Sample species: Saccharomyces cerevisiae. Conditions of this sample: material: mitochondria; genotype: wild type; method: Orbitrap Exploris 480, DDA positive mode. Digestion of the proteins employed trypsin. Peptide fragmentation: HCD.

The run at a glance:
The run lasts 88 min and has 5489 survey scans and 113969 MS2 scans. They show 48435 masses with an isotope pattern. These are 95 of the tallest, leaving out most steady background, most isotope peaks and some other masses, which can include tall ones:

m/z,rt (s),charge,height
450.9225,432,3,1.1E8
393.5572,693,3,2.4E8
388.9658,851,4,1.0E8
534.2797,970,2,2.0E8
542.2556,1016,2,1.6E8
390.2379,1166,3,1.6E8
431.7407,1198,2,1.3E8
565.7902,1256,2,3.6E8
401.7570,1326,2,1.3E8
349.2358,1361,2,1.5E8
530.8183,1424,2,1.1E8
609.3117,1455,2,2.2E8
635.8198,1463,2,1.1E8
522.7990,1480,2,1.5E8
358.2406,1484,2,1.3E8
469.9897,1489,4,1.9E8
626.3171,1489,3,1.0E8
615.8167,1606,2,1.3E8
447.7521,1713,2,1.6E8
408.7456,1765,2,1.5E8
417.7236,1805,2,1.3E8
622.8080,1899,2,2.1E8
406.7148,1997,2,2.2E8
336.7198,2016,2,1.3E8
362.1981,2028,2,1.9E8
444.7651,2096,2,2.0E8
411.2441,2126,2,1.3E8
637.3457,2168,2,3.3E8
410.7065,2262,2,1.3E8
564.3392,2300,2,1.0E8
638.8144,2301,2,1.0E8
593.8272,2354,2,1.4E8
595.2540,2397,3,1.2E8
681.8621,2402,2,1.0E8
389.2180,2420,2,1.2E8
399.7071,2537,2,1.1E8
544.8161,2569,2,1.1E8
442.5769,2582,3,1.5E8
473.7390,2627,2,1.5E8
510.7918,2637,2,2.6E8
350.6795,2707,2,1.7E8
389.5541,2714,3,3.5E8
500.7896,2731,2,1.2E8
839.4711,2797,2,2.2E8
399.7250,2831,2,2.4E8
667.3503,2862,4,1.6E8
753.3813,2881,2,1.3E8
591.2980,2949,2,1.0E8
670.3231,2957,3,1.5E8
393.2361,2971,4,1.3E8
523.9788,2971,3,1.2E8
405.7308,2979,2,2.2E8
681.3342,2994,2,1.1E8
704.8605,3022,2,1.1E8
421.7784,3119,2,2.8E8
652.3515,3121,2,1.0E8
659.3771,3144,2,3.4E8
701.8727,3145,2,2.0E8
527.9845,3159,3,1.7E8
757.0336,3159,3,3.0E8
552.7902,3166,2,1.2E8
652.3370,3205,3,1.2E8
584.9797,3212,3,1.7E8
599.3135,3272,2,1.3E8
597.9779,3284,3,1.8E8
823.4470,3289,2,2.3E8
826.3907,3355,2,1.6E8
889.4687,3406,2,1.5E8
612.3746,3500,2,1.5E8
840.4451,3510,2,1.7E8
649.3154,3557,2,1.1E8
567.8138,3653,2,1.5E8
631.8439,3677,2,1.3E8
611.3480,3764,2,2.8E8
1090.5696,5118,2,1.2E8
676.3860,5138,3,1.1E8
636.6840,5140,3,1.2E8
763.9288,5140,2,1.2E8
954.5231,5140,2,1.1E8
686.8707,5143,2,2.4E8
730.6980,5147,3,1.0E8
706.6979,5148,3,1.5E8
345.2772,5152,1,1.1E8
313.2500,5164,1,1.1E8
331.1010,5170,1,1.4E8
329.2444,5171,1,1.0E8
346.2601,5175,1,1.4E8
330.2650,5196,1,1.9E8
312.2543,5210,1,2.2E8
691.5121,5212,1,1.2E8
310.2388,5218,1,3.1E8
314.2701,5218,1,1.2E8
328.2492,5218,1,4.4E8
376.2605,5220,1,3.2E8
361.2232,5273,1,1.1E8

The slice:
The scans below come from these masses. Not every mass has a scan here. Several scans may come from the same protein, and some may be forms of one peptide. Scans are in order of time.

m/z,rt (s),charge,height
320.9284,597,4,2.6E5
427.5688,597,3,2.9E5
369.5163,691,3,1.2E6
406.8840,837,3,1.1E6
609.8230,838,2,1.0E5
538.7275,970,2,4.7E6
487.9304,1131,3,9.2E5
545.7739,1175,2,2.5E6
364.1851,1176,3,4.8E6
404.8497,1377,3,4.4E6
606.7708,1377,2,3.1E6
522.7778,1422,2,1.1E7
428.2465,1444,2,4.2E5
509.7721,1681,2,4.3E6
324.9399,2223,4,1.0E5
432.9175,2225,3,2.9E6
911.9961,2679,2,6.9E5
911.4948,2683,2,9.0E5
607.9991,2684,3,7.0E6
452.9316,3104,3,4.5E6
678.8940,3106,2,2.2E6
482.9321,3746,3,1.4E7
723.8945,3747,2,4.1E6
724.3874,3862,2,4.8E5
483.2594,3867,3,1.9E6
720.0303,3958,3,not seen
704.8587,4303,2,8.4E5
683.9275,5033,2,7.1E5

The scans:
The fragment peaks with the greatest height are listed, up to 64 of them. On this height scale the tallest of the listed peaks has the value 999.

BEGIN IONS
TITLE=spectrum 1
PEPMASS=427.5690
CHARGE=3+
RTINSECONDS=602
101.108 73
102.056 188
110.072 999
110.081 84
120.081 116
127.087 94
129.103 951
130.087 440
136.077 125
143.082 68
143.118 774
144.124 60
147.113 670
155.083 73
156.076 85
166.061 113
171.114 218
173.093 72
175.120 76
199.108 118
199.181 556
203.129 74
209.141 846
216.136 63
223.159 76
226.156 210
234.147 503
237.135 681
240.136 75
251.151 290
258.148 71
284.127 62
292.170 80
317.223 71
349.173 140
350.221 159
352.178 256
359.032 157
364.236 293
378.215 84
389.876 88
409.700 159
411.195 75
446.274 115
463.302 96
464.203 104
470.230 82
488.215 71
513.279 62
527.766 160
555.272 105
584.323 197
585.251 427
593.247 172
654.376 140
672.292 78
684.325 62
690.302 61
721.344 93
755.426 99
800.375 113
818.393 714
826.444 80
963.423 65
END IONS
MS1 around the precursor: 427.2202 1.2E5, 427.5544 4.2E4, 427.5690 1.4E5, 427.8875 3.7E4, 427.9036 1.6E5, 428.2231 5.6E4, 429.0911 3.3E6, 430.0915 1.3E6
Peak labels: 147.113: y1, 234.147: y2, 349.173: y3, 464.203: y4, 593.247: y5, 721.344: y6, 818.393: y7, 409.700: y7++, 527.766: y9++, 352.178: y9+++, 389.876: y10+++, 364.236: b3, 463.302: b4, 129.103: y1-H2O, 130.087: y1-NH3, 216.136: y2-H2O, 800.375: y7-H2O, 199.181: a2, 350.221: internal IHV, 470.230: internal PKED, 585.251: internal PKEDN[Deamidated], 101.108: imm. K, 102.056: imm. E, 110.072: imm. H
Match: LIHVPKEDN[Deamidated]SK, 99%
Protein: ATP-dependent RNA helicase MSS116, mitochondrial (MSS116, P15424)

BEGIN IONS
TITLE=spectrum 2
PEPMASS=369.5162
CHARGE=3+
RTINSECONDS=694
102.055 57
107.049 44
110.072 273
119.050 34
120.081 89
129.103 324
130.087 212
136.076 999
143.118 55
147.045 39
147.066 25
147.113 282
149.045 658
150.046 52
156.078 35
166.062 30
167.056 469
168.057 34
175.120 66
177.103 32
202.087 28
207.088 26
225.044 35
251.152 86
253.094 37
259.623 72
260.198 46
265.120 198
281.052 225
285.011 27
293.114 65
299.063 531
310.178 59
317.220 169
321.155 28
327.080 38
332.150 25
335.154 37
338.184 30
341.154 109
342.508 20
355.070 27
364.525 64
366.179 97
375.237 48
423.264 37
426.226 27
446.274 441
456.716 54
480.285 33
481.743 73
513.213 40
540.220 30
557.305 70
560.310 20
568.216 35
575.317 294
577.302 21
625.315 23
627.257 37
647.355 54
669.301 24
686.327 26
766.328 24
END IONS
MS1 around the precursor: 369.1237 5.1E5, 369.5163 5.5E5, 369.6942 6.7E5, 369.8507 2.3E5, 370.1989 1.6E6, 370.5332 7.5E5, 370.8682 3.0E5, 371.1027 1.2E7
Peak labels: 147.113: y1, 260.198: y2, 317.220: y3, 480.285: y4, 251.152: b2, 366.179: b3, 513.213: b4, 627.257: b5, 129.103: y1-H2O, 130.087: y1-NH3, 577.302: y5-NH3, 338.184: a3, 110.072: imm. H, 136.076: imm. Y
Match: IHDM[Oxidation]NYGLK, 99%
Protein: ATP-dependent RNA helicase MSS116, mitochondrial (MSS116, P15424)

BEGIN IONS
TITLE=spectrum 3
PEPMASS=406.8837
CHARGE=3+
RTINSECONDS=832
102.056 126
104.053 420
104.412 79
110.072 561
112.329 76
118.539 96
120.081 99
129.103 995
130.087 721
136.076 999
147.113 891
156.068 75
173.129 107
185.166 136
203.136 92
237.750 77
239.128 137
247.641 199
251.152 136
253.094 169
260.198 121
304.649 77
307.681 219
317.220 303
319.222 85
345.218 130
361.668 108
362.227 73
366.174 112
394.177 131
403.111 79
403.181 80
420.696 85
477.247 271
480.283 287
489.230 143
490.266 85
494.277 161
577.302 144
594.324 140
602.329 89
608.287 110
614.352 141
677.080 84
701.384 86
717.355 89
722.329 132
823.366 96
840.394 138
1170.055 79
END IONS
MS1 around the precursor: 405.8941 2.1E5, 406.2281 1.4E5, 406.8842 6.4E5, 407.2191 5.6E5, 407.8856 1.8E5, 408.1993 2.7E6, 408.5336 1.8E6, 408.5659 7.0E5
Relative to scan 2, the neutral mass is about 112.10 Da heavier. The peaks in common include scan 2's y1, y2, y3 and y4.
Peak labels: 147.113: y1, 260.198: y2, 317.220: y3, 480.283: y4, 594.324: y5, 840.394: y7, 489.230: y8++, 494.277: b4, 247.641: b4++, 129.103: y1-H2O, 130.087: y1-NH3, 577.302: y5-NH3, 823.366: y7-NH3, 477.247: b4-NH3, 239.128: b4-NH3++, 608.287: b5-NH3, 304.649: b5-NH3++, 722.329: b6-NH3, 361.668: b6-NH3++, 251.152: internal IH, 253.094: internal HD, 104.053: imm. M, 110.072: imm. H, 136.076: imm. Y
Match: KIHDMNYGLK, 99%
Protein: ATP-dependent RNA helicase MSS116, mitochondrial (MSS116, P15424)

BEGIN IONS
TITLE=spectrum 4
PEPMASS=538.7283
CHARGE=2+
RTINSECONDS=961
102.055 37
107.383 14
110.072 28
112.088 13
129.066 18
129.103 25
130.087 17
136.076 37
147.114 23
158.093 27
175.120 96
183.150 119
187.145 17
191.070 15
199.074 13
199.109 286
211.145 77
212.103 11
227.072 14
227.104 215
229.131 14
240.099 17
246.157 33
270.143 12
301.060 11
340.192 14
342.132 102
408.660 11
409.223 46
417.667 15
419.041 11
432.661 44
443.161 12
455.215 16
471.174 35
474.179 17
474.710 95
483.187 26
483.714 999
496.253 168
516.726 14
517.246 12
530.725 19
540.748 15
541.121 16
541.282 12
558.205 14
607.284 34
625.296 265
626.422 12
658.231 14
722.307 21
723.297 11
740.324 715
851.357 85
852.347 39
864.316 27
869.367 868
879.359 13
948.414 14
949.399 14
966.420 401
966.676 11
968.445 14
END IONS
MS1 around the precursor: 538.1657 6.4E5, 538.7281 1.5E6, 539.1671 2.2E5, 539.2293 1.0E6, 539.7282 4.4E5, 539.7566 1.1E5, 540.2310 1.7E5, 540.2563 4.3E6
Peak labels: -
Match: no confident match

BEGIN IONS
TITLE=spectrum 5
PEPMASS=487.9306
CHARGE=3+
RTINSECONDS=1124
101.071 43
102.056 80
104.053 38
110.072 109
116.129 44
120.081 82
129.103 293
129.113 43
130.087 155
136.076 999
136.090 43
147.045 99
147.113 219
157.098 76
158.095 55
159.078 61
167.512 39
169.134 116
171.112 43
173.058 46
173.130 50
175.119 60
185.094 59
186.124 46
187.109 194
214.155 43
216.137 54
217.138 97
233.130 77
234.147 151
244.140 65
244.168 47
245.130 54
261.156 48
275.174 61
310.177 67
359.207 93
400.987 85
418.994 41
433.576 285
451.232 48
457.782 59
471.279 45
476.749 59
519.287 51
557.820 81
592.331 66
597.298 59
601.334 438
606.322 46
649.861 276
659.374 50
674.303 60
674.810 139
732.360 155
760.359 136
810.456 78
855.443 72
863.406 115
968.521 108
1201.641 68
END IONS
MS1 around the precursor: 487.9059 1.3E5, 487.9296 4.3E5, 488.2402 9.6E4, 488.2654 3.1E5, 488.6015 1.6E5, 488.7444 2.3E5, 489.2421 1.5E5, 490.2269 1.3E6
Peak labels: 147.113: y1, 234.147: y2, 659.374: y6, 457.782: y8++, 557.820: y10++, 1201.641: y11, 601.334: y11++, 649.861: y12++, 433.576: y12+++, 129.103: y1-H2O, 130.087: y1-NH3, 216.137: y2-H2O, 592.331: y11-H2O++, 606.322: b11-NH3++, 233.130: a2, 157.098: internal PS-CO, 159.078: internal SA, 185.094: internal PS, 101.071: imm. Q, 102.056: imm. E, 129.113: imm. R, 136.076: imm. Y
Match: YPSAEVRPSQLSK, 99%
Protein: Cardiolipin synthase (CMP-forming) (CRD1, Q07560)

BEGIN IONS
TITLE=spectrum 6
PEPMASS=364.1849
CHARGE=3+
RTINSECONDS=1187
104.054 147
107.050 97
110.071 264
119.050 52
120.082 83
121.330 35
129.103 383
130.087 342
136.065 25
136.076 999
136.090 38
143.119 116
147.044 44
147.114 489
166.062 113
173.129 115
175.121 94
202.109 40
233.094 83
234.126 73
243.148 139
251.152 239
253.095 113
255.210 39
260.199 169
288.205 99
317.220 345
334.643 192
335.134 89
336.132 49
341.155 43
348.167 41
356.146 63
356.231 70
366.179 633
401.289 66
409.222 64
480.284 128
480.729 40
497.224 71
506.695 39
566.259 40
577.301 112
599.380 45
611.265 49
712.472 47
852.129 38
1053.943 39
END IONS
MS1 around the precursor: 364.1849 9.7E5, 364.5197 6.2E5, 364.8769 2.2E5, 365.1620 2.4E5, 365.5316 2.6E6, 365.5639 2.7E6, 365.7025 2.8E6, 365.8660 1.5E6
Compared with scan 2, the neutral mass is about 15.99 Da lighter. The peaks in common include scan 2's b2, b3, y1, y2, y3 and y4. Shifted by that mass: scan 2's b4 to 497.224, b5 to 611.265.
Peak labels: 147.114: y1, 260.199: y2, 317.220: y3, 480.284: y4, 251.152: b2, 366.179: b3, 497.224: b4, 611.265: b5, 129.103: y1-H2O, 130.087: y1-NH3, 577.301: y5-NH3, 348.167: b3-H2O, 253.095: internal HD, 335.134: internal NYG, 104.054: imm. M, 110.071: imm. H, 136.076: imm. Y
Match: IHDMNYGLK, 99%
Protein: ATP-dependent RNA helicase MSS116, mitochondrial (MSS116, P15424)

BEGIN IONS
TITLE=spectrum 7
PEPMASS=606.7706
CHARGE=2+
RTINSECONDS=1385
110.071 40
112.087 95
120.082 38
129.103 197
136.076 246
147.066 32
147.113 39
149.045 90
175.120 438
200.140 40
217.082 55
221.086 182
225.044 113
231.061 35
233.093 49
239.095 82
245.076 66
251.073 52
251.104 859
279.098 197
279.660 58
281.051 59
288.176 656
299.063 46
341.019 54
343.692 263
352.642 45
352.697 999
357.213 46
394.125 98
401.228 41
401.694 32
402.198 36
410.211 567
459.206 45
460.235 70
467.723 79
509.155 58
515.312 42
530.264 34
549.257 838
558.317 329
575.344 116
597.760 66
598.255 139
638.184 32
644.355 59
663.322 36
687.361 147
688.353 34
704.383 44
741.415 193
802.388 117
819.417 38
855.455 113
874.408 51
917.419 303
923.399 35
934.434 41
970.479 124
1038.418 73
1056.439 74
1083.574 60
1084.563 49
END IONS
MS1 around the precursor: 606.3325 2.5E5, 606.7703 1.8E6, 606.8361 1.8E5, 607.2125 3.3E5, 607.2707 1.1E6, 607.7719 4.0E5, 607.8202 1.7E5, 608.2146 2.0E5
Peak labels: 175.120: y1, 575.344: y4, 288.176: y4++, 704.383: y5, 352.697: y5++, 819.417: y6, 410.211: y6++, 934.434: y7, 467.723: y7++, 549.257: y8++, 279.098: b2, 394.125: b3, 509.155: b4, 1038.418: b8, 558.317: y4-NH3, 279.660: y4-NH3++, 687.361: y5-NH3, 343.692: y5-H2O++, 802.388: y6-NH3, 401.694: y6-NH3++, 917.419: y7-NH3, 459.206: y7-NH3++, 251.104: a2, 597.760: prec-H2O++, 598.255: prec-NH3++, 217.082: internal DE-CO, 231.061: internal DD, 245.076: internal DE, 112.087: imm. R-NH3, 120.082: imm. F, 136.076: imm. Y
Match: DYDDEPFRR, 99%
Protein: ATP-dependent RNA helicase MSS116, mitochondrial (MSS116, P15424)

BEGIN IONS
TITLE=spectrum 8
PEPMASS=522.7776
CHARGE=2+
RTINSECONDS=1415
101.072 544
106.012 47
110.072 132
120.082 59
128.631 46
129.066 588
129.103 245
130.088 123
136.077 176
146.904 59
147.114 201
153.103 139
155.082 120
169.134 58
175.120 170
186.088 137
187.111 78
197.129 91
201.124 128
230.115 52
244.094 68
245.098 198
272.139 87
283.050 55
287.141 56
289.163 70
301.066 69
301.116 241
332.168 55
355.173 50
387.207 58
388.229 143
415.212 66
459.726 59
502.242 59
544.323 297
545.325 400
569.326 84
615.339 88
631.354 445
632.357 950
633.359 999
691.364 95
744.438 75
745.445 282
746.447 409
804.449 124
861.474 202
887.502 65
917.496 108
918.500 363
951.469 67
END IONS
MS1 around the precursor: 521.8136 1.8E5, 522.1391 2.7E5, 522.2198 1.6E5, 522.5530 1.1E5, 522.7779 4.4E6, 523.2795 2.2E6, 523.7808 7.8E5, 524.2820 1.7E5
Peak labels: 175.120: y1, 289.163: y2, 388.229: y3, 544.323: y5, 631.354: y6, 744.438: y7, 129.066: b2, 186.088: b3, 301.116: b4, 272.139: y2-NH3, 101.072: a2, 244.094: internal AGD
Match: GAGDLSGVVNR, 99%
Protein: Small ribosomal subunit protein uS12m (MRPS12, P53732)

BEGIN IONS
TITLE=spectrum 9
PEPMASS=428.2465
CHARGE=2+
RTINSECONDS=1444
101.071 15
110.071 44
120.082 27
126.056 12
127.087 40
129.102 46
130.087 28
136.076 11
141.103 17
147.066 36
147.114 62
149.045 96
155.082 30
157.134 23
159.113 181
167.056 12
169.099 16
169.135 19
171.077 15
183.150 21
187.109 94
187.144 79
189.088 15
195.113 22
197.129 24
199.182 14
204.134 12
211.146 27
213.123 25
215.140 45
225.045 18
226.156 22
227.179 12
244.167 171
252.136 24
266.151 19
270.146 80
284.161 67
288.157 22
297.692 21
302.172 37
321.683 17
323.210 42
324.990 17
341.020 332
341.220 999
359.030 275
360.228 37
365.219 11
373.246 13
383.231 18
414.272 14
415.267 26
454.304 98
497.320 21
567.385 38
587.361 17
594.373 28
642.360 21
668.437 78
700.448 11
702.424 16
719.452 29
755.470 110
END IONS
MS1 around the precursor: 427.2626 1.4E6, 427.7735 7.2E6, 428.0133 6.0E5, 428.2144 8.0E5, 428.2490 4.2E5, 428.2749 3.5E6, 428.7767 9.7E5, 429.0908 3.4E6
Peak labels: -
Match: no peptide assigned

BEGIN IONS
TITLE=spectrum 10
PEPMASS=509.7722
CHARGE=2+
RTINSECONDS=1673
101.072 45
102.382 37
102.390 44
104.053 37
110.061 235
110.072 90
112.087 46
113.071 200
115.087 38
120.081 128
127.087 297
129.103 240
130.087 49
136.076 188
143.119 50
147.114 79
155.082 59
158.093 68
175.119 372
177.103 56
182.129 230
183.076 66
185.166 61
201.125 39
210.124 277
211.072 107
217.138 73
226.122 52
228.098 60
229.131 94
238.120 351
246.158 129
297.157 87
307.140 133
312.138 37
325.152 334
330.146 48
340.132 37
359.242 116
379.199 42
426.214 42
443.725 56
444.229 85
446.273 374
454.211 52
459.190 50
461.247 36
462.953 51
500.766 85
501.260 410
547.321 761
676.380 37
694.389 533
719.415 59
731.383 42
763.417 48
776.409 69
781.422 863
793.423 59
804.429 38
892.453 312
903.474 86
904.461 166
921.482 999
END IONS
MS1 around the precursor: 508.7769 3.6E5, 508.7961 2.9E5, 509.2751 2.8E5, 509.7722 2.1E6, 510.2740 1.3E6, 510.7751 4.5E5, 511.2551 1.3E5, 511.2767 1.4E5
Peak labels: -
Match: unassigned

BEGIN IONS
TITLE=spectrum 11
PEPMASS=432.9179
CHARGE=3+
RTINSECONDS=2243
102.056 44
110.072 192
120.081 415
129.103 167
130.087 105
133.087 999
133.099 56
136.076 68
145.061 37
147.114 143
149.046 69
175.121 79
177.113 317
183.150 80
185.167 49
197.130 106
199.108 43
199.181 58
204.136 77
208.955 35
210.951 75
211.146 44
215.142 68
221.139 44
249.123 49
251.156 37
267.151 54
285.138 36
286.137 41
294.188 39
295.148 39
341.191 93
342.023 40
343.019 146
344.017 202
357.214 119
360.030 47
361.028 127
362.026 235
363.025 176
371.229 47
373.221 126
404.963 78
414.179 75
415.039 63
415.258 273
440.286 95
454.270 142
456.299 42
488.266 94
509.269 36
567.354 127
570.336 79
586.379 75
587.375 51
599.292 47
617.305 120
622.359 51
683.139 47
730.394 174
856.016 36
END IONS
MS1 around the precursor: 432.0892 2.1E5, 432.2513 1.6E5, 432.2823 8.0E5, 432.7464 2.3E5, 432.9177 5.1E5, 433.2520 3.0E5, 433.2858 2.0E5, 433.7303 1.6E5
Peak labels: 147.114: y1, 204.136: y2, 488.266: y4, 617.305: y5, 730.394: y6, 357.214: b3, 454.270: b4, 567.354: b5, 129.103: y1-H2O, 130.087: y1-NH3, 599.292: y5-H2O, 414.179: internal EFH, 102.056: imm. E, 110.072: imm. H, 120.081: imm. F
Match: KDLPILEFHGK, 99%
Protein: ATP-dependent RNA helicase MSS116, mitochondrial (MSS116, P15424)

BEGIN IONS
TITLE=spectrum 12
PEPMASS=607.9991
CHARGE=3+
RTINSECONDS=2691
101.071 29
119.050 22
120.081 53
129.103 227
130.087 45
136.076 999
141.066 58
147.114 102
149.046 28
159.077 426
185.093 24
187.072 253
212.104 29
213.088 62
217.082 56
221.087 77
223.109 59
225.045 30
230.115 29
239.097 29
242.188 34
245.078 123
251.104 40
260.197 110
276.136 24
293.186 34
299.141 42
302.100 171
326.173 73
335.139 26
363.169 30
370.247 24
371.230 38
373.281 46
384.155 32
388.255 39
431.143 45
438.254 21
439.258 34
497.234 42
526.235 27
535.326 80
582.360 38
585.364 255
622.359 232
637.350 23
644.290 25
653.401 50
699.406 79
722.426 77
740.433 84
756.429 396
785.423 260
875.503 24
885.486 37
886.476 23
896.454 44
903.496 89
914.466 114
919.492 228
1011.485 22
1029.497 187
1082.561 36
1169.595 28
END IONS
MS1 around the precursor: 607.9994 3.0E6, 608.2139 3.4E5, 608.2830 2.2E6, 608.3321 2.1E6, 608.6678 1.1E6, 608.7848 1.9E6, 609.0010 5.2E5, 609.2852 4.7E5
Peak labels: 147.114: y1, 260.197: y2, 373.281: y3, 585.364: y5, 293.186: y5++, 699.406: y6, 756.429: y7, 919.492: y8, 1082.561: y9, 1169.595: y10, 242.188: b2, 582.360: b6, 653.401: b7, 740.433: b8, 903.496: b9, 129.103: y1-H2O, 130.087: y1-NH3, 722.426: b8-H2O, 885.486: b9-H2O, 886.476: b9-NH3, 875.503: a9, 141.066: internal AS-H2O, 159.077: internal AS, 185.093: internal PS, 212.104: internal NP, 213.088: internal PD, 223.109: internal SY-CO, 251.104: internal SY, 326.173: internal PDI, 335.139: internal YGN, 384.155: internal YYG, 439.258: internal PDIL, 136.076: imm. Y
Match: LKGPSVASYYGNPDILK, 99%
Protein: Small ribosomal subunit protein mS33 (RSM27, P53305)
Probably mixed in: DADEYSFQLK (2+, m/z 608.28): 187.072: b2, 302.100: b3, 388.255: y3, 431.143: b4, 535.326: y4, 622.359: y5, 785.423: y6, 914.466: y7, 1029.497: y8

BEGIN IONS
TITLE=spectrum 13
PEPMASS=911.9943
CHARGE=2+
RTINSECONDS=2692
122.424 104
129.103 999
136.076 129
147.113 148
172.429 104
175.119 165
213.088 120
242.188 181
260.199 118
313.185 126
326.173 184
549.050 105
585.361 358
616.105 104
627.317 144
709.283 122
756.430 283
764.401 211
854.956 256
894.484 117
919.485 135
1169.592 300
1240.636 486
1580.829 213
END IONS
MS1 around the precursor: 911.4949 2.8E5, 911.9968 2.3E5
Peak labels: 147.113: y1, 260.199: y2, 585.361: y5, 756.430: y7, 919.485: y8, 1169.592: y10, 1240.636: y11, 854.956: y16++, 242.188: b2, 129.103: y1-H2O, 213.088: internal PD, 326.173: internal PDI, 136.076: imm. Y
Match: LKGPSVASYYGNPDILK at M+1, 99%
Protein: Small ribosomal subunit protein mS33 (RSM27, P53305)

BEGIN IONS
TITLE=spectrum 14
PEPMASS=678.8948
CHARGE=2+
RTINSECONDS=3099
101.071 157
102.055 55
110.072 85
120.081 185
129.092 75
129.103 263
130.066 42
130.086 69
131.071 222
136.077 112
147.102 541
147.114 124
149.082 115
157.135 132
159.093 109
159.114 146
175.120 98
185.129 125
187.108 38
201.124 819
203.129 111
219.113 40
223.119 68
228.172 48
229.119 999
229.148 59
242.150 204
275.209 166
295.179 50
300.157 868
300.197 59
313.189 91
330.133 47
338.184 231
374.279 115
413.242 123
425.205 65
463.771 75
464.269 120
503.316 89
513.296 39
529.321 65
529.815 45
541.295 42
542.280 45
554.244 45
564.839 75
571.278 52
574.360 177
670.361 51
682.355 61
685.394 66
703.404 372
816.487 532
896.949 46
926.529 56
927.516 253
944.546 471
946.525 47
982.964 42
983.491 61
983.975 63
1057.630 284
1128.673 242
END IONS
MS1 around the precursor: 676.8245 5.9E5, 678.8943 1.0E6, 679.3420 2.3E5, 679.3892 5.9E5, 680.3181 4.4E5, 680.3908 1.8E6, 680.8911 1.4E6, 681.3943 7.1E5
Peak labels: 147.114: y1, 275.209: y2, 374.279: y3, 503.316: y4, 574.360: y5, 703.404: y6, 816.487: y7, 944.546: y8, 1057.630: y9, 529.321: y9++, 1128.673: y10, 564.839: y10++, 229.119: b2, 300.157: b3, 413.242: b4, 541.295: b5, 129.103: y1-H2O, 130.086: y1-NH3, 685.394: y6-H2O, 926.529: y8-H2O, 927.516: y8-NH3, 463.771: y8-H2O++, 464.269: y8-NH3++, 201.124: a2, 157.135: internal LA-CO, 185.129: internal LA, 228.172: internal VK, 242.150: internal LQ, 313.189: internal ALQ, 330.133: internal EAE, 101.071: imm. Q, 102.055: imm. E
Match: DLALQIEAEVKK, 99%
Protein: ATP-dependent RNA helicase MSS116, mitochondrial (MSS116, P15424)

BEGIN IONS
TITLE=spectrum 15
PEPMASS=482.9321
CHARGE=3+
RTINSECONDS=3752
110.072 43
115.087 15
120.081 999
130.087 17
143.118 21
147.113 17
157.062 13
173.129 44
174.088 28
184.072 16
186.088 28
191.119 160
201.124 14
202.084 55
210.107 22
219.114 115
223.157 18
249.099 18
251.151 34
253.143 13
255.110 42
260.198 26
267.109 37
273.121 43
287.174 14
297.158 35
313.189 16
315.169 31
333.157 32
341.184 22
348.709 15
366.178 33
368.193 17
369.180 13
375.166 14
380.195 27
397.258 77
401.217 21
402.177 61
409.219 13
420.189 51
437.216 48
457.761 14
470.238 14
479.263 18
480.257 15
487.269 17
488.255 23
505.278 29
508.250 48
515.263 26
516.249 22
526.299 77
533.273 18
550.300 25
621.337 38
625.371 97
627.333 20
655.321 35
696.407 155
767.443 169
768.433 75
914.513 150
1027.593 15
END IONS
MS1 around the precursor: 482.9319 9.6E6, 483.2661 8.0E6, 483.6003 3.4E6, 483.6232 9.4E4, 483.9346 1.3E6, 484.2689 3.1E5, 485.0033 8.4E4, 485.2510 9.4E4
Peak labels: 147.113: y1, 260.198: y2, 397.258: y3, 526.299: y4, 625.371: y5, 313.189: y5++, 696.407: y6, 348.709: y6++, 767.443: y7, 914.513: y8, 457.761: y8++, 1027.593: y9, 219.114: b2, 333.157: b3, 420.189: b4, 533.273: b5, 130.087: y1-NH3, 402.177: b4-H2O, 515.263: b5-H2O, 516.249: b5-NH3, 191.119: a2, 505.278: a5, 173.129: internal SI-CO, 174.088: internal NS-CO, 184.072: internal NS-H2O, 186.088: internal AN, 201.124: internal SI, 202.084: internal NS, 223.157: internal HI-CO, 249.099: internal EH-H2O, 251.151: internal HI, 255.110: internal ANS-H2O, 267.109: internal EH, 273.121: internal ANS, 297.158: internal NSI-H2O, 315.169: internal NSI, 366.178: internal VEH, 380.195: internal EHI, 437.216: internal AVEH, 479.263: internal VEHI, 110.072: imm. H, 120.081: imm. F
Match: FANSIFAAVEHIK, 99%
Protein: ATP-dependent RNA helicase MSS116, mitochondrial (MSS116, P15424)

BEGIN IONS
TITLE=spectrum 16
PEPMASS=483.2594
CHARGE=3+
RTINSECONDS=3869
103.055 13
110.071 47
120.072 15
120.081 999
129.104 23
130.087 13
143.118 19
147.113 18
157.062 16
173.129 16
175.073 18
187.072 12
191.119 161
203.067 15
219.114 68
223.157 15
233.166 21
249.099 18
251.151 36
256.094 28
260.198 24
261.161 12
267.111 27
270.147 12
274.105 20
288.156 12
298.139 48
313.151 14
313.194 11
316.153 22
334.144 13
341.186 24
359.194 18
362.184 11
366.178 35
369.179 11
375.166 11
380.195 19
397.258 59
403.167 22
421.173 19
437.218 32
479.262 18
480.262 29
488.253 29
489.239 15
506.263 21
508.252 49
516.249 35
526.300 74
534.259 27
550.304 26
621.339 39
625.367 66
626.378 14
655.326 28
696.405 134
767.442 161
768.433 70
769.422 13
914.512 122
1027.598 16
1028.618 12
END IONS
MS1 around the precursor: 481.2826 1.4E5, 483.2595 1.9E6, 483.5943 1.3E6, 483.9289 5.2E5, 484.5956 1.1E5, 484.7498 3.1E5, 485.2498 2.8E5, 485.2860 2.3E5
Relative to scan 15, the neutral mass is about 0.98 Da heavier. The peaks in common include that scan's y2, y3, y4, y5, y6, y7, y8 and y9. Shifted by that mass: scan 15's b3 to 334.144, b4 to 421.173, b5 to 534.259.
Peak labels: 147.113: y1, 260.198: y2, 397.258: y3, 526.300: y4, 625.367: y5, 696.405: y6, 767.442: y7, 914.512: y8, 1027.598: y9, 219.114: b2, 334.144: b3, 421.173: b4, 534.259: b5, 129.104: y1-H2O, 130.087: y1-NH3, 403.167: b4-H2O, 516.249: b5-H2O, 191.119: a2, 506.263: a5, 175.073: internal N[Deamidated]S-CO, 187.072: internal AN[Deamidated], 203.067: internal N[Deamidated]S, 223.157: internal HI-CO, 233.166: internal IF-CO, 249.099: internal EH-H2O, 251.151: internal HI, 256.094: internal AN[Deamidated]S-H2O, 261.161: internal IF, 267.111: internal EH, 274.105: internal AN[Deamidated]S, 298.139: internal N[Deamidated]SI-H2O, 316.153: internal N[Deamidated]SI, 362.184: internal EHI-H2O, 366.178: internal VEH, 380.195: internal EHI, 437.218: internal AVEH, 479.262: internal VEHI, 110.071: imm. H, 120.081: imm. F
Match: FAN[Deamidated]SIFAAVEHIK, 98%
Protein: ATP-dependent RNA helicase MSS116, mitochondrial (MSS116, P15424)

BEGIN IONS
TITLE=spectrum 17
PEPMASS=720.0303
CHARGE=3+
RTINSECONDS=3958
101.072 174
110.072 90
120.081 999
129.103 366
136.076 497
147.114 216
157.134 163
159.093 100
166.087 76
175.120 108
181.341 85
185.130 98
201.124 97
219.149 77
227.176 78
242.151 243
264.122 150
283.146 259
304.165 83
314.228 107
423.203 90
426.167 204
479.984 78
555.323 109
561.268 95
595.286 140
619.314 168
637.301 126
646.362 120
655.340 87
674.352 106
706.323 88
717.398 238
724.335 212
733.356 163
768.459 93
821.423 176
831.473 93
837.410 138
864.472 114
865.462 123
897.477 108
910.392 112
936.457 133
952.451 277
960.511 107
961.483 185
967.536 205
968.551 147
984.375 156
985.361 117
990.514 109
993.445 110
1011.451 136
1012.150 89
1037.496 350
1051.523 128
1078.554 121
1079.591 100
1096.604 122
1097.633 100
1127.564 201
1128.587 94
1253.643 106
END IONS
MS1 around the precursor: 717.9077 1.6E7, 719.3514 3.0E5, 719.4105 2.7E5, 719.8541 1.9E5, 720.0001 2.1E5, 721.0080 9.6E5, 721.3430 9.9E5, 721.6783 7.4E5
Peak labels: 175.120: y1, 595.286: y4, 724.335: y5, 837.410: y6, 952.451: y7, 1051.523: y8, 831.473: b7, 960.511: b8, 706.323: y5-H2O, 101.072: imm. Q, 120.081: imm. F, 136.076: imm. Y
Match: KTLYPDIEFVDLEEQYR, 99%
Protein: Small ribosomal subunit protein mS33 (RSM27, P53305)

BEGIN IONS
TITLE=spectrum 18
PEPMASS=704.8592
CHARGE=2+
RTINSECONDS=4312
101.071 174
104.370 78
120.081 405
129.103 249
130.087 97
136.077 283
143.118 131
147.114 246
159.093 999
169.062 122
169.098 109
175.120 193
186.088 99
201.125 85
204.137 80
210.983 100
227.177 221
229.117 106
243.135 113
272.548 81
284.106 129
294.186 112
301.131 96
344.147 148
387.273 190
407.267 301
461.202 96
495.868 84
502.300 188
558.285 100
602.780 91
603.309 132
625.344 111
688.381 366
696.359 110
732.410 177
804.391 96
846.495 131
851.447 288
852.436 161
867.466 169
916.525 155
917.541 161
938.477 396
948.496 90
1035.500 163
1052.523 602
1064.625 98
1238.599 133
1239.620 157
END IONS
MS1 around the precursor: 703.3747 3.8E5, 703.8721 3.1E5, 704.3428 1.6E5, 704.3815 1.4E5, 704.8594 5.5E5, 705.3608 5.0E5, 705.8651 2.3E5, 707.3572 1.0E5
Peak labels: 175.120: y1, 387.273: y3, 502.300: y4, 688.381: y5, 851.447: y6, 938.477: y7, 1052.523: y8, 1238.599: y9, 1035.500: y8-NH3, 143.118: a2, 301.131: internal WN, 136.077: imm. Y, 159.093: imm. W
Match: VAWNSYWDIVR, 99%
Protein: Cardiolipin synthase (CMP-forming) (CRD1, Q07560)

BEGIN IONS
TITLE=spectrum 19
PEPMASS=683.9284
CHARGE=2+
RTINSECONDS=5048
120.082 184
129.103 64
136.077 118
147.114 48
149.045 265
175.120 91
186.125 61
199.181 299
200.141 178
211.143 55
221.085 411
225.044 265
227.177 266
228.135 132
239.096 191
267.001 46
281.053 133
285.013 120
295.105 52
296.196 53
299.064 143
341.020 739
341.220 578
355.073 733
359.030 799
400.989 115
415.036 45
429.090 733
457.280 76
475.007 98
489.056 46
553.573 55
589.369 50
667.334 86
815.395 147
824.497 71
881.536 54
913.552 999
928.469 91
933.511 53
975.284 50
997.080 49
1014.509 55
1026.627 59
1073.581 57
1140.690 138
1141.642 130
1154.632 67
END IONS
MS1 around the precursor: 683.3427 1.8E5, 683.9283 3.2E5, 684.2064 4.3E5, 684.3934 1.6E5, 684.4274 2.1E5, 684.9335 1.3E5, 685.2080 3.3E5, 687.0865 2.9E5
Peak labels: 175.120: y1, 589.369: y5, 913.552: y8, 457.280: y8++, 1140.690: y10, 227.177: b2, 341.220: b3, 199.181: a2
Match: LLNIPNILTLSR, 90%
Protein: Cardiolipin synthase (CMP-forming) (CRD1, Q07560)

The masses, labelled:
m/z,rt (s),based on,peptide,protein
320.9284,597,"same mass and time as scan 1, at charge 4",LIHVPKEDN[Deamidated]SK,MSS116
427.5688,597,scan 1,LIHVPKEDN[Deamidated]SK,MSS116
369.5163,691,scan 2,IHDM[Oxidation]NYGLK,MSS116
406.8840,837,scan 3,KIHDMNYGLK,MSS116
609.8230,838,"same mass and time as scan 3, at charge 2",KIHDMNYGLK,MSS116
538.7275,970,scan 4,no label,-
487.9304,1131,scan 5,YPSAEVRPSQLSK,CRD1
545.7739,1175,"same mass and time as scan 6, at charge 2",IHDMNYGLK,MSS116
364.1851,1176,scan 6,IHDMNYGLK,MSS116
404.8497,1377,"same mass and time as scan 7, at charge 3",DYDDEPFRR,MSS116
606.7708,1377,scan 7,DYDDEPFRR,MSS116
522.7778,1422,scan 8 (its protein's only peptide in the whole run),GAGDLSGVVNR,MRPS12 (rests on one peptide)
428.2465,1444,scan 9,no label,-
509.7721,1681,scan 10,no label,-
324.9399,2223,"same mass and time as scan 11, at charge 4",KDLPILEFHGK,MSS116
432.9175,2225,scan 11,KDLPILEFHGK,MSS116
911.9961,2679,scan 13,LKGPSVASYYGNPDILK at M+1,RSM27
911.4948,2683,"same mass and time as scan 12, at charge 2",LKGPSVASYYGNPDILK,RSM27
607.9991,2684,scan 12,LKGPSVASYYGNPDILK,RSM27
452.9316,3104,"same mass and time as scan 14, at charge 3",DLALQIEAEVKK,MSS116
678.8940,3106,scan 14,DLALQIEAEVKK,MSS116
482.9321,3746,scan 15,FANSIFAAVEHIK,MSS116
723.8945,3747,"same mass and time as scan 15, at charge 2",FANSIFAAVEHIK,MSS116
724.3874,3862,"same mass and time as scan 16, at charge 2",FAN[Deamidated]SIFAAVEHIK,MSS116
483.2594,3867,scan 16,FAN[Deamidated]SIFAAVEHIK,MSS116
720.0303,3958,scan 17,KTLYPDIEFVDLEEQYR,RSM27
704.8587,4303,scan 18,VAWNSYWDIVR,CRD1
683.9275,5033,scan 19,LLNIPNILTLSR,CRD1

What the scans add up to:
- Scans 1, 2, 3, 6, 7, 11, 14, 15 and 16: 7 peptides of ATP-dependent RNA helicase MSS116, mitochondrial (MSS116, P15424). These scans cover residues 90-100, 191-211, 352-364, 399-409 and 631-639 of its 664 residues.
- Scans 5, 18 and 19: 3 peptides of Cardiolipin synthase (CMP-forming) (CRD1, Q07560). These scans cover residues 67-78 and 188-211 of its 283 residues.
- Scans 12, 13 and 17: 2 peptides of Small ribosomal subunit protein mS33 (RSM27, P53305). These scans cover residues 39-55 and 60-76 of its 110 residues.